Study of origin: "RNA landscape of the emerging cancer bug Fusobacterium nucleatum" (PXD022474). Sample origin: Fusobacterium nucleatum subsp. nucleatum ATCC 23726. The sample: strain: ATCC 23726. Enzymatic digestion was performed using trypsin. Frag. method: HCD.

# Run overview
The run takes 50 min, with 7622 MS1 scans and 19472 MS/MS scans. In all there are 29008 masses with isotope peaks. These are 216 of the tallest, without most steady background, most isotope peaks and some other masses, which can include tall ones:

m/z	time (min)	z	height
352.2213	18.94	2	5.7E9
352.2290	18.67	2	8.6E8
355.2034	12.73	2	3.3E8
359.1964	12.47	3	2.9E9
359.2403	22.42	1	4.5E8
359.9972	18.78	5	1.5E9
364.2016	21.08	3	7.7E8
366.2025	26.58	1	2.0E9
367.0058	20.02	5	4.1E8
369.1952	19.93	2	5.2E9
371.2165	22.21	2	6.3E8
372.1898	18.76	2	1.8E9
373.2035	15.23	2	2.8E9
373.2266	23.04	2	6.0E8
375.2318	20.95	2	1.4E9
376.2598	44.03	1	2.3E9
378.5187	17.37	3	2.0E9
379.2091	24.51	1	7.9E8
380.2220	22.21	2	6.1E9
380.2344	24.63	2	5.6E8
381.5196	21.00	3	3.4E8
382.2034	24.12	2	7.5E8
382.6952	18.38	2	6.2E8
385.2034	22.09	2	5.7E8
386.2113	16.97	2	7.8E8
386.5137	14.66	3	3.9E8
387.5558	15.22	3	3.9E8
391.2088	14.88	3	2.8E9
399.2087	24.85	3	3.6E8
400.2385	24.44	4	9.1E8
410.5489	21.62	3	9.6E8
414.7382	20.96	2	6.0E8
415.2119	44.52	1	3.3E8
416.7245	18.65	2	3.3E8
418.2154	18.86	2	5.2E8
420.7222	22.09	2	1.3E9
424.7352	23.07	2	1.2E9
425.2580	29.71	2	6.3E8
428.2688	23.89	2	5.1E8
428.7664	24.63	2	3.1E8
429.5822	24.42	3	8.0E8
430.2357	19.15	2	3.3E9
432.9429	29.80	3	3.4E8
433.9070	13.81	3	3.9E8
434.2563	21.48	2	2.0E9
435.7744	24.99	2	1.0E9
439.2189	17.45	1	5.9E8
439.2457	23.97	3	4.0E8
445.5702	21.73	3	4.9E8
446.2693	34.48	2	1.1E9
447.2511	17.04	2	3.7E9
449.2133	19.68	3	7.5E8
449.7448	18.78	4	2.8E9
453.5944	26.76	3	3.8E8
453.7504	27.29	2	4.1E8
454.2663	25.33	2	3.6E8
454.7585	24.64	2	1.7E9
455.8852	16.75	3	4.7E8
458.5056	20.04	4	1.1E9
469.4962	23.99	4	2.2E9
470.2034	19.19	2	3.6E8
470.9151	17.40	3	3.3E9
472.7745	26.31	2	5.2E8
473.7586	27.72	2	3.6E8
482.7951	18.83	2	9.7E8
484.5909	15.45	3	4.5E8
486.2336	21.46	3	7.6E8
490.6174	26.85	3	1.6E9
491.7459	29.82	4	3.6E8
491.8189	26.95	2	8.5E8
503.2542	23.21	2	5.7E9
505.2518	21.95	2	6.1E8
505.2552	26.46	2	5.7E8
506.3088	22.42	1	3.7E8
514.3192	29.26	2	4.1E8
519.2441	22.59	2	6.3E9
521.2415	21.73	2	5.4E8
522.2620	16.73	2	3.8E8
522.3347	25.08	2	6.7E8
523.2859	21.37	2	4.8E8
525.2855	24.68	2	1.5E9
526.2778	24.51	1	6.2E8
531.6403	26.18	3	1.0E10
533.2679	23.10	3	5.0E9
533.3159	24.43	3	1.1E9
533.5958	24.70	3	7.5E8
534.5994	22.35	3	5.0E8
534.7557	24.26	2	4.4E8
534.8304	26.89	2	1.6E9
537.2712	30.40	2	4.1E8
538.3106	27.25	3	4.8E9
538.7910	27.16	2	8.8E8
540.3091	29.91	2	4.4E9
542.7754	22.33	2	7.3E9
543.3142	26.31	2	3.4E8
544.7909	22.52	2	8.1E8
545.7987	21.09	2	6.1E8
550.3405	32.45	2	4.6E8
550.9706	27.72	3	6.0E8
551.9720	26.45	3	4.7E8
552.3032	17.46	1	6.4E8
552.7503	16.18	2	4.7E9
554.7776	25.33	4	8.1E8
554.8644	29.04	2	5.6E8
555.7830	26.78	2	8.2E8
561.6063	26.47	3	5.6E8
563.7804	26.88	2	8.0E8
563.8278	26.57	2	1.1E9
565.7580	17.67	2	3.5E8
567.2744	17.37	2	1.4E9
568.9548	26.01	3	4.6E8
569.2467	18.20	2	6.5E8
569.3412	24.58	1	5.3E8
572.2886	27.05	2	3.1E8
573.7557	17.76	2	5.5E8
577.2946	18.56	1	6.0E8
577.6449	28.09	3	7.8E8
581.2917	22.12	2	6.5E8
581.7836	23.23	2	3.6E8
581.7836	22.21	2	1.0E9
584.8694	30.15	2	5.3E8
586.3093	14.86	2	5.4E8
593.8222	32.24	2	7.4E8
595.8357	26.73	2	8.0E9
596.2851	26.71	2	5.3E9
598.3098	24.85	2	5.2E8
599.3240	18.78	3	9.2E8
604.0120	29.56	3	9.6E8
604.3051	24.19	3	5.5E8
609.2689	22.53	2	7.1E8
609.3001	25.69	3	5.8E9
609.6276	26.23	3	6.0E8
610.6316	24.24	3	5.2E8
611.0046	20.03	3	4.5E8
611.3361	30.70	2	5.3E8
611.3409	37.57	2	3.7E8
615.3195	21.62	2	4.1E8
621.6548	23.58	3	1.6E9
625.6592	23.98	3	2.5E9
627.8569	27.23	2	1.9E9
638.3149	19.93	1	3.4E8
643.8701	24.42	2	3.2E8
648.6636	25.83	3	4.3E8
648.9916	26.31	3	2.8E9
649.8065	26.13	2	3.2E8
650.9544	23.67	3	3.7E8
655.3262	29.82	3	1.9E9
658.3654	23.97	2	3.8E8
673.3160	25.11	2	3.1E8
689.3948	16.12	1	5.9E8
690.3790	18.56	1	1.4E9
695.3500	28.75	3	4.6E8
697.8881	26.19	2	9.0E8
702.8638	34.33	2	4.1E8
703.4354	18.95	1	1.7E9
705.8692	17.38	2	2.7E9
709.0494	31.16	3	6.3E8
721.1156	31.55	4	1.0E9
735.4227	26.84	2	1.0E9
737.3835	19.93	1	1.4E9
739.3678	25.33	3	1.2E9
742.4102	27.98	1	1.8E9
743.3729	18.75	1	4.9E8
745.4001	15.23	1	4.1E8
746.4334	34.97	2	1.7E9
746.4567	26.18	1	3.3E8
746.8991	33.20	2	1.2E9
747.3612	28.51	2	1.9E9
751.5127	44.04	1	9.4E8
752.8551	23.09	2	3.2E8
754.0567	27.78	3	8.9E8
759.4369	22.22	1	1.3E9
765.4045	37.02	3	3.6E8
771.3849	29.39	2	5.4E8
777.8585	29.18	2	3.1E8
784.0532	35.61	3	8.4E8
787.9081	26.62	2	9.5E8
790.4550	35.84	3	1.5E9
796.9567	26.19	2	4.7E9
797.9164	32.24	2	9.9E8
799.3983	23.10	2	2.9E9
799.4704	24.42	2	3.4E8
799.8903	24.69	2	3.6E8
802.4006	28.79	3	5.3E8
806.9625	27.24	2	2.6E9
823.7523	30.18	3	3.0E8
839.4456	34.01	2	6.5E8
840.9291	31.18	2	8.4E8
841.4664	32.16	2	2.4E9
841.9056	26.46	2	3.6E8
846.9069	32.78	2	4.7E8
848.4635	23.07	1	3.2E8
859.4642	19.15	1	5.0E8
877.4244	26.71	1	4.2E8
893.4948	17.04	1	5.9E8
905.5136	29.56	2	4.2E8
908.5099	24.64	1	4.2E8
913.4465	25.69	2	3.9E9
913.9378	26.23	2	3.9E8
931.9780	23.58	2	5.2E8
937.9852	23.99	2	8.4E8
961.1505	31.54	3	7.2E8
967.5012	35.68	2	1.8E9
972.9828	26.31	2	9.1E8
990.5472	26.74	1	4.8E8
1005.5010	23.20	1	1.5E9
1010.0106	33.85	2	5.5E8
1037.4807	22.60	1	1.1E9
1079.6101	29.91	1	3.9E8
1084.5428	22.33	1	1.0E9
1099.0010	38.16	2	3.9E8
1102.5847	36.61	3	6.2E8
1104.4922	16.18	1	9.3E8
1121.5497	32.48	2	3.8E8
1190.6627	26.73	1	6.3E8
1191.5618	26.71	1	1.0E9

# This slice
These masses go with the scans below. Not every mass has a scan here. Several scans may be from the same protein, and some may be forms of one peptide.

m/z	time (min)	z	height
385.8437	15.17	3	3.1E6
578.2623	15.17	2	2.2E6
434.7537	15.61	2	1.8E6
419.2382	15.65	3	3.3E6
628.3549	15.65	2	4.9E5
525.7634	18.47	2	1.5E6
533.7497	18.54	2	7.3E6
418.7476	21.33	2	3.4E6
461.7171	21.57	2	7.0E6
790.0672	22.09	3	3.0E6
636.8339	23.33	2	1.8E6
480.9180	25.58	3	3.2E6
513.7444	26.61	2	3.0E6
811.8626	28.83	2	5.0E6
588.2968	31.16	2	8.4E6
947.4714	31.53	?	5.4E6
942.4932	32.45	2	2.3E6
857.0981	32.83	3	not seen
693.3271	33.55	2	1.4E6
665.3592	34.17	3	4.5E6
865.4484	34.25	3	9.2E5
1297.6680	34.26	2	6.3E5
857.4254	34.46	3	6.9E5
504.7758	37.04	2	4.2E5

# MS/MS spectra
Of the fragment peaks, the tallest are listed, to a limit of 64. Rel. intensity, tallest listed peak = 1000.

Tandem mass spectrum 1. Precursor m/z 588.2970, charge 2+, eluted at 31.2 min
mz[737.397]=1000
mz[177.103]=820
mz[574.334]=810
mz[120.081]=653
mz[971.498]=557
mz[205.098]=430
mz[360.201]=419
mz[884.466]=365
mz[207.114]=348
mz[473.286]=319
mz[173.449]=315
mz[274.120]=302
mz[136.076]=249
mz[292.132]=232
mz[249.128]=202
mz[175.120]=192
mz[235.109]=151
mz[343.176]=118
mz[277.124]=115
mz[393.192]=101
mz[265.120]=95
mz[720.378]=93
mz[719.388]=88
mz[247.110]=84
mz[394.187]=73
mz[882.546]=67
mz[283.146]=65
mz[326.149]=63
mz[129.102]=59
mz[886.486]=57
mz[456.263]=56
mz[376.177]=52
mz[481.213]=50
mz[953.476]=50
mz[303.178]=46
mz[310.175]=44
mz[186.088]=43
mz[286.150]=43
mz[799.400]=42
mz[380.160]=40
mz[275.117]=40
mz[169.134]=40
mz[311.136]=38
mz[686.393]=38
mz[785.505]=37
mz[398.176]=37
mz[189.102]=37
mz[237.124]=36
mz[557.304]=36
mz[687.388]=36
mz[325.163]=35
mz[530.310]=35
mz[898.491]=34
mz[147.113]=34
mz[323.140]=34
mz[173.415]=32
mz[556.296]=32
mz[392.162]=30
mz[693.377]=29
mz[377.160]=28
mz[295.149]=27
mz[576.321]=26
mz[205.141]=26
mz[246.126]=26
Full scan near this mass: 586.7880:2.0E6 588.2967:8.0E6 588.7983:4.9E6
Assignment: GFSFYTIGQR (confidence 99%)
From: tRNA-specific 2-thiouridylase MnmA 1 (mnmA1, Q8R5X3)
Identified fragments: immonium F 120.081, immonium Y 136.076, y1 175.120, a2 177.103, internal GQ 186.088, b2 205.098, internal FS-CO 207.114, internal FS 235.109, internal YT-CO 237.124, internal YT-H2O 247.110, internal YT 265.120, b3-H2O 274.120, y2-NH3 286.150, b3 292.132, y2 303.178, y3-NH3 343.176, y3 360.201, internal SFY-H2O 380.160, internal SFY 398.176, y4-NH3 456.263, y4 473.286, y5-NH3 557.304, y5 574.334, y6-H2O 719.388, y6-NH3 720.378, y6 737.397, y7 884.466, y8 971.498

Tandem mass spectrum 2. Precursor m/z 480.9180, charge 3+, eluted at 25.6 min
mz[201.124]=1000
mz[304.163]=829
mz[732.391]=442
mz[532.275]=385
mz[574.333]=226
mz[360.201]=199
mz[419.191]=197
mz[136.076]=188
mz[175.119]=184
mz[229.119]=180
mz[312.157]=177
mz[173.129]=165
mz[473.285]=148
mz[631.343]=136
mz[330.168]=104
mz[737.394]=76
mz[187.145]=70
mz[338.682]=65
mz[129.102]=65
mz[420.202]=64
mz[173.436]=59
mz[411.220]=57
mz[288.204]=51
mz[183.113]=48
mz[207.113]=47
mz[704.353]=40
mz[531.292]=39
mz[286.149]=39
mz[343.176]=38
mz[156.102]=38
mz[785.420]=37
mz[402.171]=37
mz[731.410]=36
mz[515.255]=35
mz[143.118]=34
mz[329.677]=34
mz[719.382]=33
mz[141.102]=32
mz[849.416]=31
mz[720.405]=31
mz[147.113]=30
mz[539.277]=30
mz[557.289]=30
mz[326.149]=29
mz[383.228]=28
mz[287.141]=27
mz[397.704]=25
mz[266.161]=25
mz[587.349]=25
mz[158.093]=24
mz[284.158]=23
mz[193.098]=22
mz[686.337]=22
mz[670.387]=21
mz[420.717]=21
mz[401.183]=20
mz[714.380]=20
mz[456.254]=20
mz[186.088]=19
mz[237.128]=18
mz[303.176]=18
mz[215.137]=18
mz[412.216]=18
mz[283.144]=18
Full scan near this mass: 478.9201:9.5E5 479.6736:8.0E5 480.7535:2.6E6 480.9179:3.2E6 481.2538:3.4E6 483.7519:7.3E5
Relative to scan 1, this peptide measures about 265.15 Da heavier. The peaks in common include scan 1's y1, y2, y3, y4, y5 and y6. Shifted by that mass: that scan's b3 to 557.289 (b5 here).
Assignment: HKGFSFYTIGQR (confidence 99%)
From: tRNA-specific 2-thiouridylase MnmA 1 (mnmA1, Q8R5X3)
Identified fragments: immonium Y 136.076, y1-NH3 158.093, y1 175.119, b2 266.161, y2-NH3 286.149, y2 303.176, y3-NH3 343.176, y3 360.201, y4-NH3 456.254, y4 473.285, b9-H2O^2 532.275, b5-H2O 539.277, b5 557.289, y5 574.333, b6-H2O 686.337, b6 704.353, y6-H2O 719.382, y6 737.394, b7-H2O 849.416

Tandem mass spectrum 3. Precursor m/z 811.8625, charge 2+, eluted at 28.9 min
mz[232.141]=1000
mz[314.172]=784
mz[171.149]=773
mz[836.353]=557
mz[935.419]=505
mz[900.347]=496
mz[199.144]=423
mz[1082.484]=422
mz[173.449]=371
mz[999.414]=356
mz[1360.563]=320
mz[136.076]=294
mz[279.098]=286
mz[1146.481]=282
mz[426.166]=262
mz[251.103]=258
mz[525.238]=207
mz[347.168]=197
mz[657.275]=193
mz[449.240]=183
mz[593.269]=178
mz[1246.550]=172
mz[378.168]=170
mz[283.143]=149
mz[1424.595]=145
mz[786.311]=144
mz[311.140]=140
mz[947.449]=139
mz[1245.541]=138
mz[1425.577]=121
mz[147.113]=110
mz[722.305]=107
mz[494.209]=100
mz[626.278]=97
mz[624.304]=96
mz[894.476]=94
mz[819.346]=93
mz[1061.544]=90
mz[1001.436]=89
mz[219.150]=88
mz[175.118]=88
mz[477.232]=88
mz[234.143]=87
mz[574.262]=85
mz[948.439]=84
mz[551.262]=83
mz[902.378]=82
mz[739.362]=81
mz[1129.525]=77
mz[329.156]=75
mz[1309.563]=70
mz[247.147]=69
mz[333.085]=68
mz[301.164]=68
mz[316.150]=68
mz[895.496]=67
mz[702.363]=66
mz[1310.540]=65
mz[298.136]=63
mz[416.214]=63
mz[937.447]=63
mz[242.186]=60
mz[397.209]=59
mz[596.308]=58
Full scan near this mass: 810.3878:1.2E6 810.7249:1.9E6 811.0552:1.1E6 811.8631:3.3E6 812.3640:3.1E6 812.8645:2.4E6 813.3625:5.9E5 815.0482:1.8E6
Assignment: VVDYFVNEYM[Oxidation]N[Deamidated]GR (confidence 99%)
From: tRNA-specific 2-thiouridylase MnmA 1 (mnmA1, Q8R5X3)
Identified fragments: immonium Y 136.076, a2 171.149, y1 175.118, b2 199.144, internal FV-CO 219.150, y2 232.141, internal FV 247.147, internal DY-CO 251.103, internal DY 279.098, internal YF-CO 283.143, internal YF 311.140, b3 314.172, y3-H2O 329.156, y3 347.168, internal VDY 378.168, internal DYF 426.166, a4 449.240, b4 477.232, y4 494.209, internal VDYF 525.238, y5-CH4SO 593.269, a5 596.308, b5 624.304, y5 657.275, y6 786.311, y7-CH4SO 836.353, y7 900.347, y8-CH4SO 935.419, b8-H2O 948.439, y8 999.414, b9 1129.525, y9 1146.481, y10 1309.563, y11 1424.595

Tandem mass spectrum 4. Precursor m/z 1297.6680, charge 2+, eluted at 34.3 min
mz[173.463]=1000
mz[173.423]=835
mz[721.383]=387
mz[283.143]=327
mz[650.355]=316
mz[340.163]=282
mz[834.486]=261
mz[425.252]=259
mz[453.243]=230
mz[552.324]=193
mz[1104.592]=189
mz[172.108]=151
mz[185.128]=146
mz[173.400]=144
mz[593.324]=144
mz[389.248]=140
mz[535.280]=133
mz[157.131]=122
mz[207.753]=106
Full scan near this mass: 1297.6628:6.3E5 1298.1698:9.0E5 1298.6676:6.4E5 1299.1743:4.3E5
Assignment: AITPGQGIVFYNNDGNVIAGGFIEK (confidence 90%)
From: tRNA-specific 2-thiouridylase MnmA 1 (mnmA1, Q8R5X3)
Identified fragments: a2 157.131, b2 185.128, internal PGQGI 453.243, y5 593.324, y6 650.355, y7 721.383, y8 834.486, y11 1104.592

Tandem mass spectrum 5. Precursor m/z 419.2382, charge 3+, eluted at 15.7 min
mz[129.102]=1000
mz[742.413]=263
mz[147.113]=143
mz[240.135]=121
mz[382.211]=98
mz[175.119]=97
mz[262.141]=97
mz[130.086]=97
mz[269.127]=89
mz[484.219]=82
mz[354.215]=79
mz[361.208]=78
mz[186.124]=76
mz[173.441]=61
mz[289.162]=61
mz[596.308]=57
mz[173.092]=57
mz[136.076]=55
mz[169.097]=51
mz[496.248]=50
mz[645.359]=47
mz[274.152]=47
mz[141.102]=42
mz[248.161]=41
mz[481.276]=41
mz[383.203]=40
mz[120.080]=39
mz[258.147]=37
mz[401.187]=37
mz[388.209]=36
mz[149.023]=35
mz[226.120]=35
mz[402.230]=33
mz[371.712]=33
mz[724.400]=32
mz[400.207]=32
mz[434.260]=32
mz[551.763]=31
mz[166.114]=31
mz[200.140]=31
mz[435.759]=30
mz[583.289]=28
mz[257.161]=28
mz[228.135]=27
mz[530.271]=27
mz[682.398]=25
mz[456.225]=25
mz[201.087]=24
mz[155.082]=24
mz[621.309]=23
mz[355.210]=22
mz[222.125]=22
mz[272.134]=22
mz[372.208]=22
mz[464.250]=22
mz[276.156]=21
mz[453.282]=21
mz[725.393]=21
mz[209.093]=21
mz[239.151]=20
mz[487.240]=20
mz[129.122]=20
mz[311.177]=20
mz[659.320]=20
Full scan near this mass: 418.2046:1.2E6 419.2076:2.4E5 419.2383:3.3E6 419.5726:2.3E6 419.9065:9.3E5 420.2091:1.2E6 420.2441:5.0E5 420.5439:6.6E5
Assignment: GKAEKPGNIVDK (confidence 99%)
From: tRNA-specific 2-thiouridylase MnmA 1 (mnmA1, Q8R5X3)
Identified fragments: b3-H2O^2 120.080, y1-H2O 129.102, y1-NH3 130.086, y1 147.113, b2-NH3 169.097, b2 186.124, b3-H2O 239.151, b3-NH3 240.135, b3 257.161, y2 262.141, internal PGN 269.127, y3 361.208, y7^2 371.712, internal PGNI 382.211, b8-NH3^2 383.203, y8^2 435.759, internal PGNIV 481.276, internal PGNIVD 596.308, y6 645.359, y7-H2O 724.400, y7-NH3 725.393, y7 742.413

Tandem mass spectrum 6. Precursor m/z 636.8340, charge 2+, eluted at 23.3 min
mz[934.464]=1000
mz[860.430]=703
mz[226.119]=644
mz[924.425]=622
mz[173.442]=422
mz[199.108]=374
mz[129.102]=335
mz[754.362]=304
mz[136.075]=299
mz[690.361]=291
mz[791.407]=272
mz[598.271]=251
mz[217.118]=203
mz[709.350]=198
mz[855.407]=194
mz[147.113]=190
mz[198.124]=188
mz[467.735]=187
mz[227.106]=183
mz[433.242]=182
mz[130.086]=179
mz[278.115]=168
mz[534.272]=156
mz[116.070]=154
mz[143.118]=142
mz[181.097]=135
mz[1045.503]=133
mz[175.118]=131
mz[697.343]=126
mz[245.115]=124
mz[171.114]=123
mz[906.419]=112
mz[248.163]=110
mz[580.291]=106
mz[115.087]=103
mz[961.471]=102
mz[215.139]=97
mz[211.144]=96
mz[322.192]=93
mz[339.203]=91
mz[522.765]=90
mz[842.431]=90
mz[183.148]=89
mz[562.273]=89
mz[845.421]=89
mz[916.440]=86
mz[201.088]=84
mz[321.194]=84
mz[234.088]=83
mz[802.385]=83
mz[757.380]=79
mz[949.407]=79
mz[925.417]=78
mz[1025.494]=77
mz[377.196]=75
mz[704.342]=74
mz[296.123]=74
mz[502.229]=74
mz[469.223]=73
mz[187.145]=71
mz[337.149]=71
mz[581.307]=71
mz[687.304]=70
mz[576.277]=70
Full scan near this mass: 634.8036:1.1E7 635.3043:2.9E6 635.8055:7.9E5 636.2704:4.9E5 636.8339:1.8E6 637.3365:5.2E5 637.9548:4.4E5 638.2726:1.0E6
Assignment: IPQPQFEGQTK (confidence 99%)
From: DNA gyrase subunit B (gyrB, D5RE78)
Identified fragments: y1-H2O 129.102, y1-NH3 130.086, y1 147.113, a2 183.148, b2 211.144, y2 248.163, b3-H2O 321.194, b3 339.203, y4 433.242, y8^2 467.735, internal PQFE 502.229, y9-H2O^2 522.765, y5 562.273, y10^2 580.291, y6 709.350, y8-H2O 916.440, y8 934.464, b9 1025.494, y9-NH3 1045.503

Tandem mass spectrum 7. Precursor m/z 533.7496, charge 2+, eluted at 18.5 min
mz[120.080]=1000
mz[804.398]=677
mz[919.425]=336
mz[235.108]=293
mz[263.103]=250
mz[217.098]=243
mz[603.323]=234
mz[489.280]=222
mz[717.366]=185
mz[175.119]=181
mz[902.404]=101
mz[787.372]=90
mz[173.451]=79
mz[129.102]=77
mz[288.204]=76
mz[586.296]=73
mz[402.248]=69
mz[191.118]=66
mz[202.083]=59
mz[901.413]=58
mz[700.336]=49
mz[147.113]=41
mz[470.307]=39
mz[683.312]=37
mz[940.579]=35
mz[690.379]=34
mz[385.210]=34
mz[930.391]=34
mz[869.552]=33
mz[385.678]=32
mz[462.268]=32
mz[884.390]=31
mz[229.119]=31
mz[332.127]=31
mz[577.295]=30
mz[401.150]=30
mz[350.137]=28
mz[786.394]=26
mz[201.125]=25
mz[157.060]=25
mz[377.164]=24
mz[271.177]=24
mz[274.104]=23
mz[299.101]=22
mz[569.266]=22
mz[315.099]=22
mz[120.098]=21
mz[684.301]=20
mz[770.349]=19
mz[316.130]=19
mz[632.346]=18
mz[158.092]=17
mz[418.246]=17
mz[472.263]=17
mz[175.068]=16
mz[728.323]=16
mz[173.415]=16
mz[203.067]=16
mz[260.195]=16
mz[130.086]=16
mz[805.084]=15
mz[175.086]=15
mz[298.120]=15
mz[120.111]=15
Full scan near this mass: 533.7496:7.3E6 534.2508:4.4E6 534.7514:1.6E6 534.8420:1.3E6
Assignment: FDSNNSNIR (confidence 99%)
From: tRNA-specific 2-thiouridylase MnmA 1 (mnmA1, Q8R5X3)
Identified fragments: immonium F 120.080, y1-NH3 158.092, y1 175.119, internal SN 202.083, internal DS 203.067, a2 235.108, b2 263.103, y2-NH3 271.177, y2 288.204, b3-H2O 332.127, b3 350.137, y3 402.248, y4 489.280, y5-NH3 586.296, y5 603.323, y6-NH3 700.336, y6 717.366, y7-H2O 786.394, y7-NH3 787.372, y7 804.398, y8-H2O 901.413, y8-NH3 902.404, y8 919.425

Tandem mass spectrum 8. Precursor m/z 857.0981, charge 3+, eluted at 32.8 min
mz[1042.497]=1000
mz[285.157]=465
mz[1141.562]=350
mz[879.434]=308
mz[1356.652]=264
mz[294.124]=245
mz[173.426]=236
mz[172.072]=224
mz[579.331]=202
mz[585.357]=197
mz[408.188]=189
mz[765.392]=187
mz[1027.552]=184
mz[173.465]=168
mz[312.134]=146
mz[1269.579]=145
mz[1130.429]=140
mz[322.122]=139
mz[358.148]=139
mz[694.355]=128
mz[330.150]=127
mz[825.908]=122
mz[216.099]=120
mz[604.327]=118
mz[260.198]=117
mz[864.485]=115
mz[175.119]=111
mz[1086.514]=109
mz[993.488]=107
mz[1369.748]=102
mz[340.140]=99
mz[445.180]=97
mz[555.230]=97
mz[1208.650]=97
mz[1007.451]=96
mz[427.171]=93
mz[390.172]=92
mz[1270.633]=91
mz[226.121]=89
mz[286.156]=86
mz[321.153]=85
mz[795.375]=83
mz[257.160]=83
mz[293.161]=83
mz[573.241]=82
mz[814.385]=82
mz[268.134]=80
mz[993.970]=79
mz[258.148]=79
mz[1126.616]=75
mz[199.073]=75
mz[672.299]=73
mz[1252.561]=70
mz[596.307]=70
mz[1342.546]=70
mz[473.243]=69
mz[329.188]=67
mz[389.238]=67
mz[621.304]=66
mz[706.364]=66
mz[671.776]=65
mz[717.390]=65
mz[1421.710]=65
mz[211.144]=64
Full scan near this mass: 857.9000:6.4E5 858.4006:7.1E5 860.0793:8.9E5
Assignment: NGLLSVGDDSNKDQVYFLSQIEK (confidence 90%)
From: tRNA-specific 2-thiouridylase MnmA 1 (mnmA1, Q8R5X3)
Identified fragments: b2 172.072, a3 257.160, y2-H2O 258.148, b3-NH3 268.134, b3 285.157, y3 389.238, y5 604.327, y7 864.485, y17^2 993.488, y8 1027.552, y19^2 1086.514, y9 1126.616

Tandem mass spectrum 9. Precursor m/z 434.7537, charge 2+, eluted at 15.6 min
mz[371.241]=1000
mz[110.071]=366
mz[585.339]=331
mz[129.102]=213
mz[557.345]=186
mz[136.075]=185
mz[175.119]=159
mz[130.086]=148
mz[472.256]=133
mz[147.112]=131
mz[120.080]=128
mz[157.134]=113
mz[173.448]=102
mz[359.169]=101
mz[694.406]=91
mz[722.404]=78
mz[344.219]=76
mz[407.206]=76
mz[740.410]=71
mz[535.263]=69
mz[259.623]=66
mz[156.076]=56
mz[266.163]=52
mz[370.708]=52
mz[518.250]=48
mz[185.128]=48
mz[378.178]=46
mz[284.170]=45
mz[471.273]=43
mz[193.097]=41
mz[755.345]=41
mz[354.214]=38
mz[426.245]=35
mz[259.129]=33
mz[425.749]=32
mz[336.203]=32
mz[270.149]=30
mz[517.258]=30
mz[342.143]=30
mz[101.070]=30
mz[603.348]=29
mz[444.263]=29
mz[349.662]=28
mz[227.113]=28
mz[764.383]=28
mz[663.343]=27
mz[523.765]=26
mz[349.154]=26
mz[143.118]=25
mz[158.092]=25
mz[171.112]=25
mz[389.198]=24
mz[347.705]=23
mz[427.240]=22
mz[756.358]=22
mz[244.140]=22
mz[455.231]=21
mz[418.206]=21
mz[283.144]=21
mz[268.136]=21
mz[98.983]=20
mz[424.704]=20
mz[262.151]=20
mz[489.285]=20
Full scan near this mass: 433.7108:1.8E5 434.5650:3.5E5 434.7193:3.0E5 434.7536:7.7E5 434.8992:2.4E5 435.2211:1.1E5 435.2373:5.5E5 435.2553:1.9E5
Assignment: SRDILHK (confidence 70%)
From: tRNA-specific 2-thiouridylase MnmA 1 (mnmA1, Q8R5X3), if the peptide is right
Identified fragments: immonium H 110.071, y1-H2O 129.102, y1-NH3 130.086, y1 147.112, b2-NH3 227.113, b2 244.140, y2-H2O 266.163, y2 284.170, b3-NH3 342.143, b3 359.169, prec-H2O^2 425.749, prec-NH3^2 426.245, b4-NH3 455.231, b4 472.256, a5 557.345, b5 585.339, a6 694.406, b6 722.404

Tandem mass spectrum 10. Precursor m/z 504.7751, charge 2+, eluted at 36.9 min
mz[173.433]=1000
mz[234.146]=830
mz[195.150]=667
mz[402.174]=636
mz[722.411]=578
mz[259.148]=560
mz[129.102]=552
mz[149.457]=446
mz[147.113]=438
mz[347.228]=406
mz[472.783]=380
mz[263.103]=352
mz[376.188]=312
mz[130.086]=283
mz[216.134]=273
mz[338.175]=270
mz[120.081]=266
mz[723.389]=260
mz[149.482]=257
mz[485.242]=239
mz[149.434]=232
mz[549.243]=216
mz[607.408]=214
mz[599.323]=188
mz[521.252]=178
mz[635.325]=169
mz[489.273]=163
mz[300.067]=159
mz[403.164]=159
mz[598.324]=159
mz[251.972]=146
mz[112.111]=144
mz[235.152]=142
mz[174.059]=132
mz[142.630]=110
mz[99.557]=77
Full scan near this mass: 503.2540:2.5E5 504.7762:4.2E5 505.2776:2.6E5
Assignment: [Acetyl]-MLDFILSK (confidence 90%)
From: tRNA-specific 2-thiouridylase MnmA 1 (mnmA1, Q8R5X3)
Identified fragments: immonium F 120.081, y1-H2O 129.102, y1-NH3 130.086, y1 147.113, b1 174.059, y2-H2O 216.134, y2 234.146, a2 259.148, y3 347.228, internal LDF 376.188, b3 402.174, internal LDFI 489.273, b4 549.243, y6 722.411

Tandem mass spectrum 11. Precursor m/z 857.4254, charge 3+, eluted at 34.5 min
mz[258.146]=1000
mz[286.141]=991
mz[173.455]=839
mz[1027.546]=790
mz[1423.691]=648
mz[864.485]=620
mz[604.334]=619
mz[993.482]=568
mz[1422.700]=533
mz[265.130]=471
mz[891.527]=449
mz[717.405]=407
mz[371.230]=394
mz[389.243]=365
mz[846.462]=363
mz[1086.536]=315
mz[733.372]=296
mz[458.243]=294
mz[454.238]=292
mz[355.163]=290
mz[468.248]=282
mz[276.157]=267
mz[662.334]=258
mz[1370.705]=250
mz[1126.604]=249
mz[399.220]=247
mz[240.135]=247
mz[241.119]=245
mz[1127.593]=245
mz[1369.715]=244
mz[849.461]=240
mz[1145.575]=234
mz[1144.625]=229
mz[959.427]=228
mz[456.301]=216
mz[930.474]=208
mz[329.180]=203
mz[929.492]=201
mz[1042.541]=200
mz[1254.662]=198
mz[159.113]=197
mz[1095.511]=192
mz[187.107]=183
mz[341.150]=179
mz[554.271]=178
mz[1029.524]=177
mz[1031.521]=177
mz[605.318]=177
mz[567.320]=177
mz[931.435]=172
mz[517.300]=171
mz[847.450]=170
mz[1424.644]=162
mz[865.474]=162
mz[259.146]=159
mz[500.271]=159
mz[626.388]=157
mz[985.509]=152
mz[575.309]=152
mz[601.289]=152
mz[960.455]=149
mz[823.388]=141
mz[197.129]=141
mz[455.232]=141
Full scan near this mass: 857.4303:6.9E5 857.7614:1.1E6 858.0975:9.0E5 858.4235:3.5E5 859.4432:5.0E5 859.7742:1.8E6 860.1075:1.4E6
Compared with scan 8, the neutral mass is about 0.98 Da heavier. Shared peaks include scan 8's y3, y5, y7, y8, y9, y17^2 and y19^2. Shifted by that mass: that scan's b3 to 286.141.
Assignment: N[Deamidated]GLLSVGDDSNKDQVYFLSQIEK (confidence 95%)
From: tRNA-specific 2-thiouridylase MnmA 1 (mnmA1, Q8R5X3)
Identified fragments: internal SV-CO 159.113, internal SV 187.107, a3 258.146, y2 276.157, b3 286.141, y3-H2O 371.230, y3 389.243, b4 399.220, b5-H2O 468.248, y4-NH3 500.271, y4 517.300, b6-H2O 567.320, b12^2 601.289, y5 604.334, y6 717.405, y7-H2O 846.462, y7-NH3 847.450, y7 864.485, a10 931.435, b10 959.427, y17^2 993.482, y8 1027.546, y19^2 1086.536, y9 1126.604, y10 1254.662, y11 1369.715

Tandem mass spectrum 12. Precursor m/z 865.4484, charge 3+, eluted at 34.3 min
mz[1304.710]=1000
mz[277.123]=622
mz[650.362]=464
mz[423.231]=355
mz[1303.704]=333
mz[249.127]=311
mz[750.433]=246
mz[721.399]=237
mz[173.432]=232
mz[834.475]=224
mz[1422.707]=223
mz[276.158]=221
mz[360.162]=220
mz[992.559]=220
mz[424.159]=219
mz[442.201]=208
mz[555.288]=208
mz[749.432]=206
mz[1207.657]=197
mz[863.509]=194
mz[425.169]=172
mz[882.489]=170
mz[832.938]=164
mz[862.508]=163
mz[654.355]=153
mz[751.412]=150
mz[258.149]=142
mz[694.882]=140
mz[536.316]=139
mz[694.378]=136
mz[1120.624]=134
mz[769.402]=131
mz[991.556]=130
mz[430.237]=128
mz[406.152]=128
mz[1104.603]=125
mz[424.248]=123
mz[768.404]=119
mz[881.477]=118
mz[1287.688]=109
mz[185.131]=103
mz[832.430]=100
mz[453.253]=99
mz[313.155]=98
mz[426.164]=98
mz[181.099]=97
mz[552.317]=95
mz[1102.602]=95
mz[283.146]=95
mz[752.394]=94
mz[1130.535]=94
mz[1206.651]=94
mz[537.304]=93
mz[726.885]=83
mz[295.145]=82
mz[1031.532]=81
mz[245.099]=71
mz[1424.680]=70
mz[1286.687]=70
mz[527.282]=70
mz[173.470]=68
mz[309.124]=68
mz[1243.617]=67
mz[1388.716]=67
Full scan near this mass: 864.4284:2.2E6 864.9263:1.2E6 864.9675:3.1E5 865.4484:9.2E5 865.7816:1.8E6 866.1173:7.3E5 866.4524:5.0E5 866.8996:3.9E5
The same neutral mass as scan 4, at another charge and at about the same time. Shared peaks include that scan's b2, y6, y7, y8 and y11.
Assignment: AITPGQGIVFYNNDGNVIAGGFIEK (confidence 90%)
From: tRNA-specific 2-thiouridylase MnmA 1 (mnmA1, Q8R5X3)
Identified fragments: b2 185.131, y2-H2O 258.149, y2 276.158, y4 536.316, y6 650.362, y7 721.399, y8 834.475, y11 1104.603
Apparently also in the isolation window: FEM[Oxidation]PSQELVNIFEK (2+), giving b2 277.123, y3 423.231, b3 424.159, y6 749.432, y7 862.508, y8 991.556, y10 1206.651, y11 1303.704

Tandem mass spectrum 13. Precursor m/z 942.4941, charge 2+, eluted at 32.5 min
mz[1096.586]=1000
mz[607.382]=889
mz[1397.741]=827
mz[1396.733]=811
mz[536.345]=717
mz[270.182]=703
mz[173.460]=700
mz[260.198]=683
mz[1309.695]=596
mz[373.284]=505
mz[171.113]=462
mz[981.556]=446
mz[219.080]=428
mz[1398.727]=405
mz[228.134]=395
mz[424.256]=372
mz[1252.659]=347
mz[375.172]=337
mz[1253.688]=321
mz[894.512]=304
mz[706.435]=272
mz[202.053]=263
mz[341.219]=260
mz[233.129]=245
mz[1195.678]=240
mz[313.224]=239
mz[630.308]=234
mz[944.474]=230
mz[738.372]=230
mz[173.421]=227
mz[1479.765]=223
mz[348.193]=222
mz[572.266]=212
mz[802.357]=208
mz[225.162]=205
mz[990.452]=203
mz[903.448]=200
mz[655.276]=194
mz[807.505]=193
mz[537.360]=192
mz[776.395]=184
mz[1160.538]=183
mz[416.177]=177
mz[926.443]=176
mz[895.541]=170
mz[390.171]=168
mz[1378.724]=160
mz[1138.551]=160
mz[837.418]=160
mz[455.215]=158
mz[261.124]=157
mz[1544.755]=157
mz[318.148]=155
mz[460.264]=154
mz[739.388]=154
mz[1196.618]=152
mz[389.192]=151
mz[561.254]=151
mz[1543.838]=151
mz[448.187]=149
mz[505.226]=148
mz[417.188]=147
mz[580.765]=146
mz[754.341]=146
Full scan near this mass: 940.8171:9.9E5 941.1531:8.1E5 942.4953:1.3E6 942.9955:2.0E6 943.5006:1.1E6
Assignment: IGVAM[Oxidation]SGGVDSSTVAYLLK (confidence 99%)
From: a variant or close relative of tRNA-specific 2-thiouridylase MnmA 1 (mnmA1, Q8R5X3)
Identified fragments: b2 171.113, internal AM[Oxidation] 219.080, internal GVA 228.134, y2 260.198, b3 270.182, a4 313.224, internal VAM[Oxidation] 318.148, b4 341.219, internal AYL 348.193, y3 373.284, internal GVAM[Oxidation] 375.172, b5-CH4SO 424.256, y4 536.345, y5 607.382, y7 807.505, y8 894.512, y9 981.556, b11 990.452, y10 1096.586, b13-H2O 1160.538, y11 1195.678, y12 1252.659, y13 1309.695, y14-H2O 1378.724, y14 1396.733, y14 isotope 1397.741, y15-CH4SO 1479.765

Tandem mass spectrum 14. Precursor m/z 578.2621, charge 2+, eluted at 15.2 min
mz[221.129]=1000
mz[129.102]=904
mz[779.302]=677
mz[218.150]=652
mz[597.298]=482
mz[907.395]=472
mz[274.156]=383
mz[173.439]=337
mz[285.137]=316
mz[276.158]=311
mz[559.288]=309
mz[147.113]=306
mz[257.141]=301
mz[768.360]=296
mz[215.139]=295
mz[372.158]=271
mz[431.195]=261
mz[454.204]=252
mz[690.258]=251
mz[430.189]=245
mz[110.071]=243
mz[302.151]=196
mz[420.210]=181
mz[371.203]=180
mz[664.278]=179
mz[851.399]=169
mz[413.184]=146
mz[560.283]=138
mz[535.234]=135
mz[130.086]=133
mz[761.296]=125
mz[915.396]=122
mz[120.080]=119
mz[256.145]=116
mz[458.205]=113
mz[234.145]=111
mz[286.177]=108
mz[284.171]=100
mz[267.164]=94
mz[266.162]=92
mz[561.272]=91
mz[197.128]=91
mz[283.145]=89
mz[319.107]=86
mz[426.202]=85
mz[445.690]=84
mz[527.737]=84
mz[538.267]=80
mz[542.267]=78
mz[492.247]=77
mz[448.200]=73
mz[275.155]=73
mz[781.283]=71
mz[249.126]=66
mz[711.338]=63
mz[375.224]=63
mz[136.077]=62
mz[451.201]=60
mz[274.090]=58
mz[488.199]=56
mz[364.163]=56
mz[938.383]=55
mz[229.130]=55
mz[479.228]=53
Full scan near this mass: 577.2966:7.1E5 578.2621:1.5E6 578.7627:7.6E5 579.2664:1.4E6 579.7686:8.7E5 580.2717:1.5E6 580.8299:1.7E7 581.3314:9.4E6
Assignment: TFKDEDSDAK (confidence 99%)
From: tRNA-specific 2-thiouridylase MnmA 1 (mnmA1, Q8R5X3)
Identified fragments: immonium F 120.080, y1-H2O 129.102, y1-NH3 130.086, y1 147.113, y2 218.150, a2 221.129, b2 249.126, y4 420.210, y8-NH3^2 445.690, y8^2 454.204, internal KDED 488.199, b4 492.247, y9^2 527.737, y5 535.234, y6 664.278, y7-H2O 761.296, y7 779.302, y8 907.395, b8 938.383

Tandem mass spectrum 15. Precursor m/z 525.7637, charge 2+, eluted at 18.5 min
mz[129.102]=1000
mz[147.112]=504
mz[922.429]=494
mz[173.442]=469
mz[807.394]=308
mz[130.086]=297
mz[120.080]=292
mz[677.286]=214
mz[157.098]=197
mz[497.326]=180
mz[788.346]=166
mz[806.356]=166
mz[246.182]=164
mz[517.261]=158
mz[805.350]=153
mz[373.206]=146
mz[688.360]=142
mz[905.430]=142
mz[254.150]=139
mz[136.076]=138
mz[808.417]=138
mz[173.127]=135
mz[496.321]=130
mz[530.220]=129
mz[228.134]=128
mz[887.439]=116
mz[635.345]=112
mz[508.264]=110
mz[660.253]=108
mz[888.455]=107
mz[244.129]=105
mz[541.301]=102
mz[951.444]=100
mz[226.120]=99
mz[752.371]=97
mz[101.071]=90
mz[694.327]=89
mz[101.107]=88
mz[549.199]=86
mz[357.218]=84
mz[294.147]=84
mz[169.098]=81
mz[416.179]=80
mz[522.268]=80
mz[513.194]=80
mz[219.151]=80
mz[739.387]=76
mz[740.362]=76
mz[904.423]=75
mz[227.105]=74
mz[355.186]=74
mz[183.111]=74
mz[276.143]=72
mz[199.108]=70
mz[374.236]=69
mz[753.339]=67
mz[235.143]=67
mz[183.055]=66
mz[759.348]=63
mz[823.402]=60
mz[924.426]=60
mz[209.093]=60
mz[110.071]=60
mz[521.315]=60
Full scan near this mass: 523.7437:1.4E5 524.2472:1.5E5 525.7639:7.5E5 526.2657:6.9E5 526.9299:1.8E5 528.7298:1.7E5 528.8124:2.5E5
Assignment: KDGDNFQVK (confidence 99%)
From: tRNA-specific 2-thiouridylase MnmA 1 (mnmA1, Q8R5X3)
Identified fragments: immonium Q 101.071, a1 101.107, immonium F 120.080, y1-H2O 129.102, y1-NH3 130.086, y1 147.112, b2-H2O 226.120, b2-NH3 227.105, internal QV 228.134, b2 244.129, y2 246.182, y3-NH3 357.218, y3 374.236, b4 416.179, b5-NH3 513.194, prec-NH3^2 517.261, y4 521.315, b5 530.220, y5 635.345, b6-NH3 660.253, b6 677.286, b7 805.350, y7 807.394, b8 904.423, y8 922.429

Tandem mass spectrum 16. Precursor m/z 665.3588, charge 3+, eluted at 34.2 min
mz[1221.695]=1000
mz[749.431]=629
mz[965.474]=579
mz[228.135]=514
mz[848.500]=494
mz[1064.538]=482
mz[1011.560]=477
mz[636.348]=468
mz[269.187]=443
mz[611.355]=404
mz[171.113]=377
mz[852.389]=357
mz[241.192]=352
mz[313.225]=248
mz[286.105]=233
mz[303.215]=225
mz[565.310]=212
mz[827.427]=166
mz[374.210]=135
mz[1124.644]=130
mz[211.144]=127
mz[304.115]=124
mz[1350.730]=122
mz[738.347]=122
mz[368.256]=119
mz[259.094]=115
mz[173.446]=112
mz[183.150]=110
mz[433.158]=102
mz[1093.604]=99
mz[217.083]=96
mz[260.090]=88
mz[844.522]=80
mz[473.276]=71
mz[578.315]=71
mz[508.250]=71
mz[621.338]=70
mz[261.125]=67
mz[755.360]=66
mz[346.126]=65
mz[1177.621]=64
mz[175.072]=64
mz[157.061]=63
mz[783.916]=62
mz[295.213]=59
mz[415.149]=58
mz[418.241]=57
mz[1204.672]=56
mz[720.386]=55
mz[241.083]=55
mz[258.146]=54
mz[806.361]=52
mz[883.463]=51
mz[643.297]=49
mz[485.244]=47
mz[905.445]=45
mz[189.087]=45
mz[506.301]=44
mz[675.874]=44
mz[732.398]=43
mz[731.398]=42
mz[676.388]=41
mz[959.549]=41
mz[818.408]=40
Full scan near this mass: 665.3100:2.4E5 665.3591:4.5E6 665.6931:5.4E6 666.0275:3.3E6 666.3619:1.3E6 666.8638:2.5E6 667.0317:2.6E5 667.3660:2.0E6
Assignment: GLGISSEEPLYVLAFDRK (confidence 99%)
From: tRNA-specific 2-thiouridylase MnmA 1 (mnmA1, Q8R5X3)
Identified fragments: internal SS-H2O 157.061, b2 171.113, internal SS 175.072, internal PL-CO 183.150, internal SE-CO 189.087, internal PL 211.144, internal SE 217.083, b3 228.135, internal EE-H2O 241.083, internal GIS 258.146, internal EE 259.094, internal SSE-H2O 286.105, y2 303.215, internal SSE 304.115, internal SEE 346.126, internal PLY 374.210, y3 418.241, internal SSEE 433.158, internal PLYV 473.276, y4 565.310, y10^2 611.355, y5 636.348, y11^2 675.874, y12-H2O^2 731.398, y6-NH3 732.398, y6 749.431, b8-H2O 755.360, y13^2 783.916, y14^2 827.427, y7 848.500, y8 1011.560, y9 1124.644, y10-NH3 1204.672, y10 1221.695, y11 1350.730

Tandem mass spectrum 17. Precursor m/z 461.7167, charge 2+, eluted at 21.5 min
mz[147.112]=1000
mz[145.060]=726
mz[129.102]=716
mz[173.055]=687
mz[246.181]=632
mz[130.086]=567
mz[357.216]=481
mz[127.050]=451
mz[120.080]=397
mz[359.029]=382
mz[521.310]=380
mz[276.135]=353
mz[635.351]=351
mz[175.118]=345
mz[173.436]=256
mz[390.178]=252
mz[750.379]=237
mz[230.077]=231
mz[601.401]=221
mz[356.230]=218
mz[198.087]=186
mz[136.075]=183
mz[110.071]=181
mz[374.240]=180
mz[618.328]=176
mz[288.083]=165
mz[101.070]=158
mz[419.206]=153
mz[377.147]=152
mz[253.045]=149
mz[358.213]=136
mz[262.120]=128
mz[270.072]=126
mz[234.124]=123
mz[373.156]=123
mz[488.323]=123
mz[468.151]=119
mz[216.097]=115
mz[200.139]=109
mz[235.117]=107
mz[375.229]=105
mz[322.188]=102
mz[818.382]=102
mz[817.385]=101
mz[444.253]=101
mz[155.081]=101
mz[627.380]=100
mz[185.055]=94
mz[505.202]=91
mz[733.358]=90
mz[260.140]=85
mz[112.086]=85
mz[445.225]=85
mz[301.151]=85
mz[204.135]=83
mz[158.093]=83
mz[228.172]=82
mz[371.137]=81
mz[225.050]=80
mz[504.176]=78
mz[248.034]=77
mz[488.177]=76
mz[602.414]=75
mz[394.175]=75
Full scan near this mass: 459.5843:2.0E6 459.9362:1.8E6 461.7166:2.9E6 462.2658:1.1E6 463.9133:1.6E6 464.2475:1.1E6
Against scan 15, this peptide measures about 128.09 Da lighter. Shared peaks include scan 15's y1, y2, y3, y4 and y5. Moved by the same mass: that scan's b4 to 288.083 (b3 here).
Assignment: DGDNFQVK (confidence 99%)
From: tRNA-specific 2-thiouridylase MnmA 1 (mnmA1, Q8R5X3)
Identified fragments: immonium Q 101.070, immonium F 120.080, y1-H2O 129.102, y1-NH3 130.086, a2 145.060, y1 147.112, b2 173.055, y2-H2O 228.172, internal DN 230.077, internal NF-CO 234.124, y2 246.181, internal NF 262.120, b3-H2O 270.072, internal FQ 276.135, b3 288.083, y3-H2O 356.230, y3-NH3 357.216, y3 374.240, internal DNF 377.147, internal NFQ 390.178, internal DNFQ 505.202, y4 521.310, y5-NH3 618.328, y5 635.351, y6-NH3 733.358, y6 750.379

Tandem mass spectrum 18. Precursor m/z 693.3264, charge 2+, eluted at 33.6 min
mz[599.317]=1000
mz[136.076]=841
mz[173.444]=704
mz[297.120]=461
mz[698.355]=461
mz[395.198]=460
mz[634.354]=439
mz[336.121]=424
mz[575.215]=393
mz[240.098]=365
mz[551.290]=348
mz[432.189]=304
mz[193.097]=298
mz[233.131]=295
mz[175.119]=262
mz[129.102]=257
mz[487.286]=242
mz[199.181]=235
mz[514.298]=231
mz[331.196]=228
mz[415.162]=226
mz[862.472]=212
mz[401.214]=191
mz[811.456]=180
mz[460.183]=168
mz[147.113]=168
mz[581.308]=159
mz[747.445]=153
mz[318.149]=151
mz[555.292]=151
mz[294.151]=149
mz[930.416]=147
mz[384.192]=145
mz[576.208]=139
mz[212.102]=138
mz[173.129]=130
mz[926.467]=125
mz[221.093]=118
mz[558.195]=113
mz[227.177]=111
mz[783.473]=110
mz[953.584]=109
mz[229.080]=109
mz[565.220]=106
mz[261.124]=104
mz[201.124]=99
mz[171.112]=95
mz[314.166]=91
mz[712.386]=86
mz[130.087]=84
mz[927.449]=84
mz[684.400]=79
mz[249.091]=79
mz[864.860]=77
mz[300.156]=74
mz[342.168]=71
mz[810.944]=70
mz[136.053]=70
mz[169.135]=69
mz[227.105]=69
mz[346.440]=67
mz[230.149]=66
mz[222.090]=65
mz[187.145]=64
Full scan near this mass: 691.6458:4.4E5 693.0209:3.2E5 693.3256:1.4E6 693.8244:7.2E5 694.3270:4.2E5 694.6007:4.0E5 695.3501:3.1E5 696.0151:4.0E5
Assignment: [Gln->pyro-Glu]-QQGYDIFGVTM[Oxidation]K (confidence 99%)
From: tRNA-specific 2-thiouridylase MnmA 1 (mnmA1, Q8R5X3)
Identified fragments: y1-H2O 129.102, y1-NH3 130.087, immonium Y 136.076, y1 147.113, a2 212.102, b2-H2O 222.090, y2-CH4SO 230.149, b2 240.098, y2 294.151, b3 297.120, y3-CH4SO 331.196, internal GYD 336.121, y3 395.198, a4 432.189, b4 460.183, y5-CH4SO 487.286, y5 551.290, b5 575.215, y6-CH4SO 634.354, y6 698.355, y7-CH4SO 747.445, y8-CH4SO 862.472, y8 926.467
Apparently also in the isolation window: M[Oxidation]IGIGIVGLPNVGK (2+), giving b3 318.149, y5 514.298, y8 783.473, y10 953.584

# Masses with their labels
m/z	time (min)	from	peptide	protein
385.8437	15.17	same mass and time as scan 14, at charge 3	TFKDEDSDAK	mnmA1
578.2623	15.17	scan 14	TFKDEDSDAK	mnmA1
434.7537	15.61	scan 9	SRDILHK (uncertain)	mnmA1, if the peptide is right
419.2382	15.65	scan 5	GKAEKPGNIVDK	mnmA1
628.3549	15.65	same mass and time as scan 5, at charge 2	GKAEKPGNIVDK	mnmA1
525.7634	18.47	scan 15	KDGDNFQVK	mnmA1
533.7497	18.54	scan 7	FDSNNSNIR	mnmA1
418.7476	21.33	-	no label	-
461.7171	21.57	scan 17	DGDNFQVK	mnmA1
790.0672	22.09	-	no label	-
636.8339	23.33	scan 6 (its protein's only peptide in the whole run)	IPQPQFEGQTK	gyrB (rests on one peptide)
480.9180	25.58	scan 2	HKGFSFYTIGQR	mnmA1
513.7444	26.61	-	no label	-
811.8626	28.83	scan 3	VVDYFVNEYM[Oxidation]N[Deamidated]GR	mnmA1
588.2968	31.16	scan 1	GFSFYTIGQR	mnmA1
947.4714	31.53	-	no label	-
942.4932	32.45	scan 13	IGVAM[Oxidation]SGGVDSSTVAYLLK	a variant or close relative of mnmA1
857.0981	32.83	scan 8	NGLLSVGDDSNKDQVYFLSQIEK	mnmA1
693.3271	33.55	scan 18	[Gln->pyro-Glu]-QQGYDIFGVTM[Oxidation]K	mnmA1
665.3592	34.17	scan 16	GLGISSEEPLYVLAFDRK	mnmA1
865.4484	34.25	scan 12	AITPGQGIVFYNNDGNVIAGGFIEK	mnmA1
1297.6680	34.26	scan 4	AITPGQGIVFYNNDGNVIAGGFIEK	mnmA1
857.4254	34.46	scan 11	N[Deamidated]GLLSVGDDSNKDQVYFLSQIEK	mnmA1
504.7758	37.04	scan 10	[Acetyl]-MLDFILSK	mnmA1

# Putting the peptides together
- Scans 1, 2, 3, 4, 5, 7, 8, 10, 11, 12, 13, 14, 15, 16, 17 and 18: 14 peptides of tRNA-specific 2-thiouridylase MnmA 1 (mnmA1, Q8R5X3) or of its close relatives. Scan 9 may belong here too.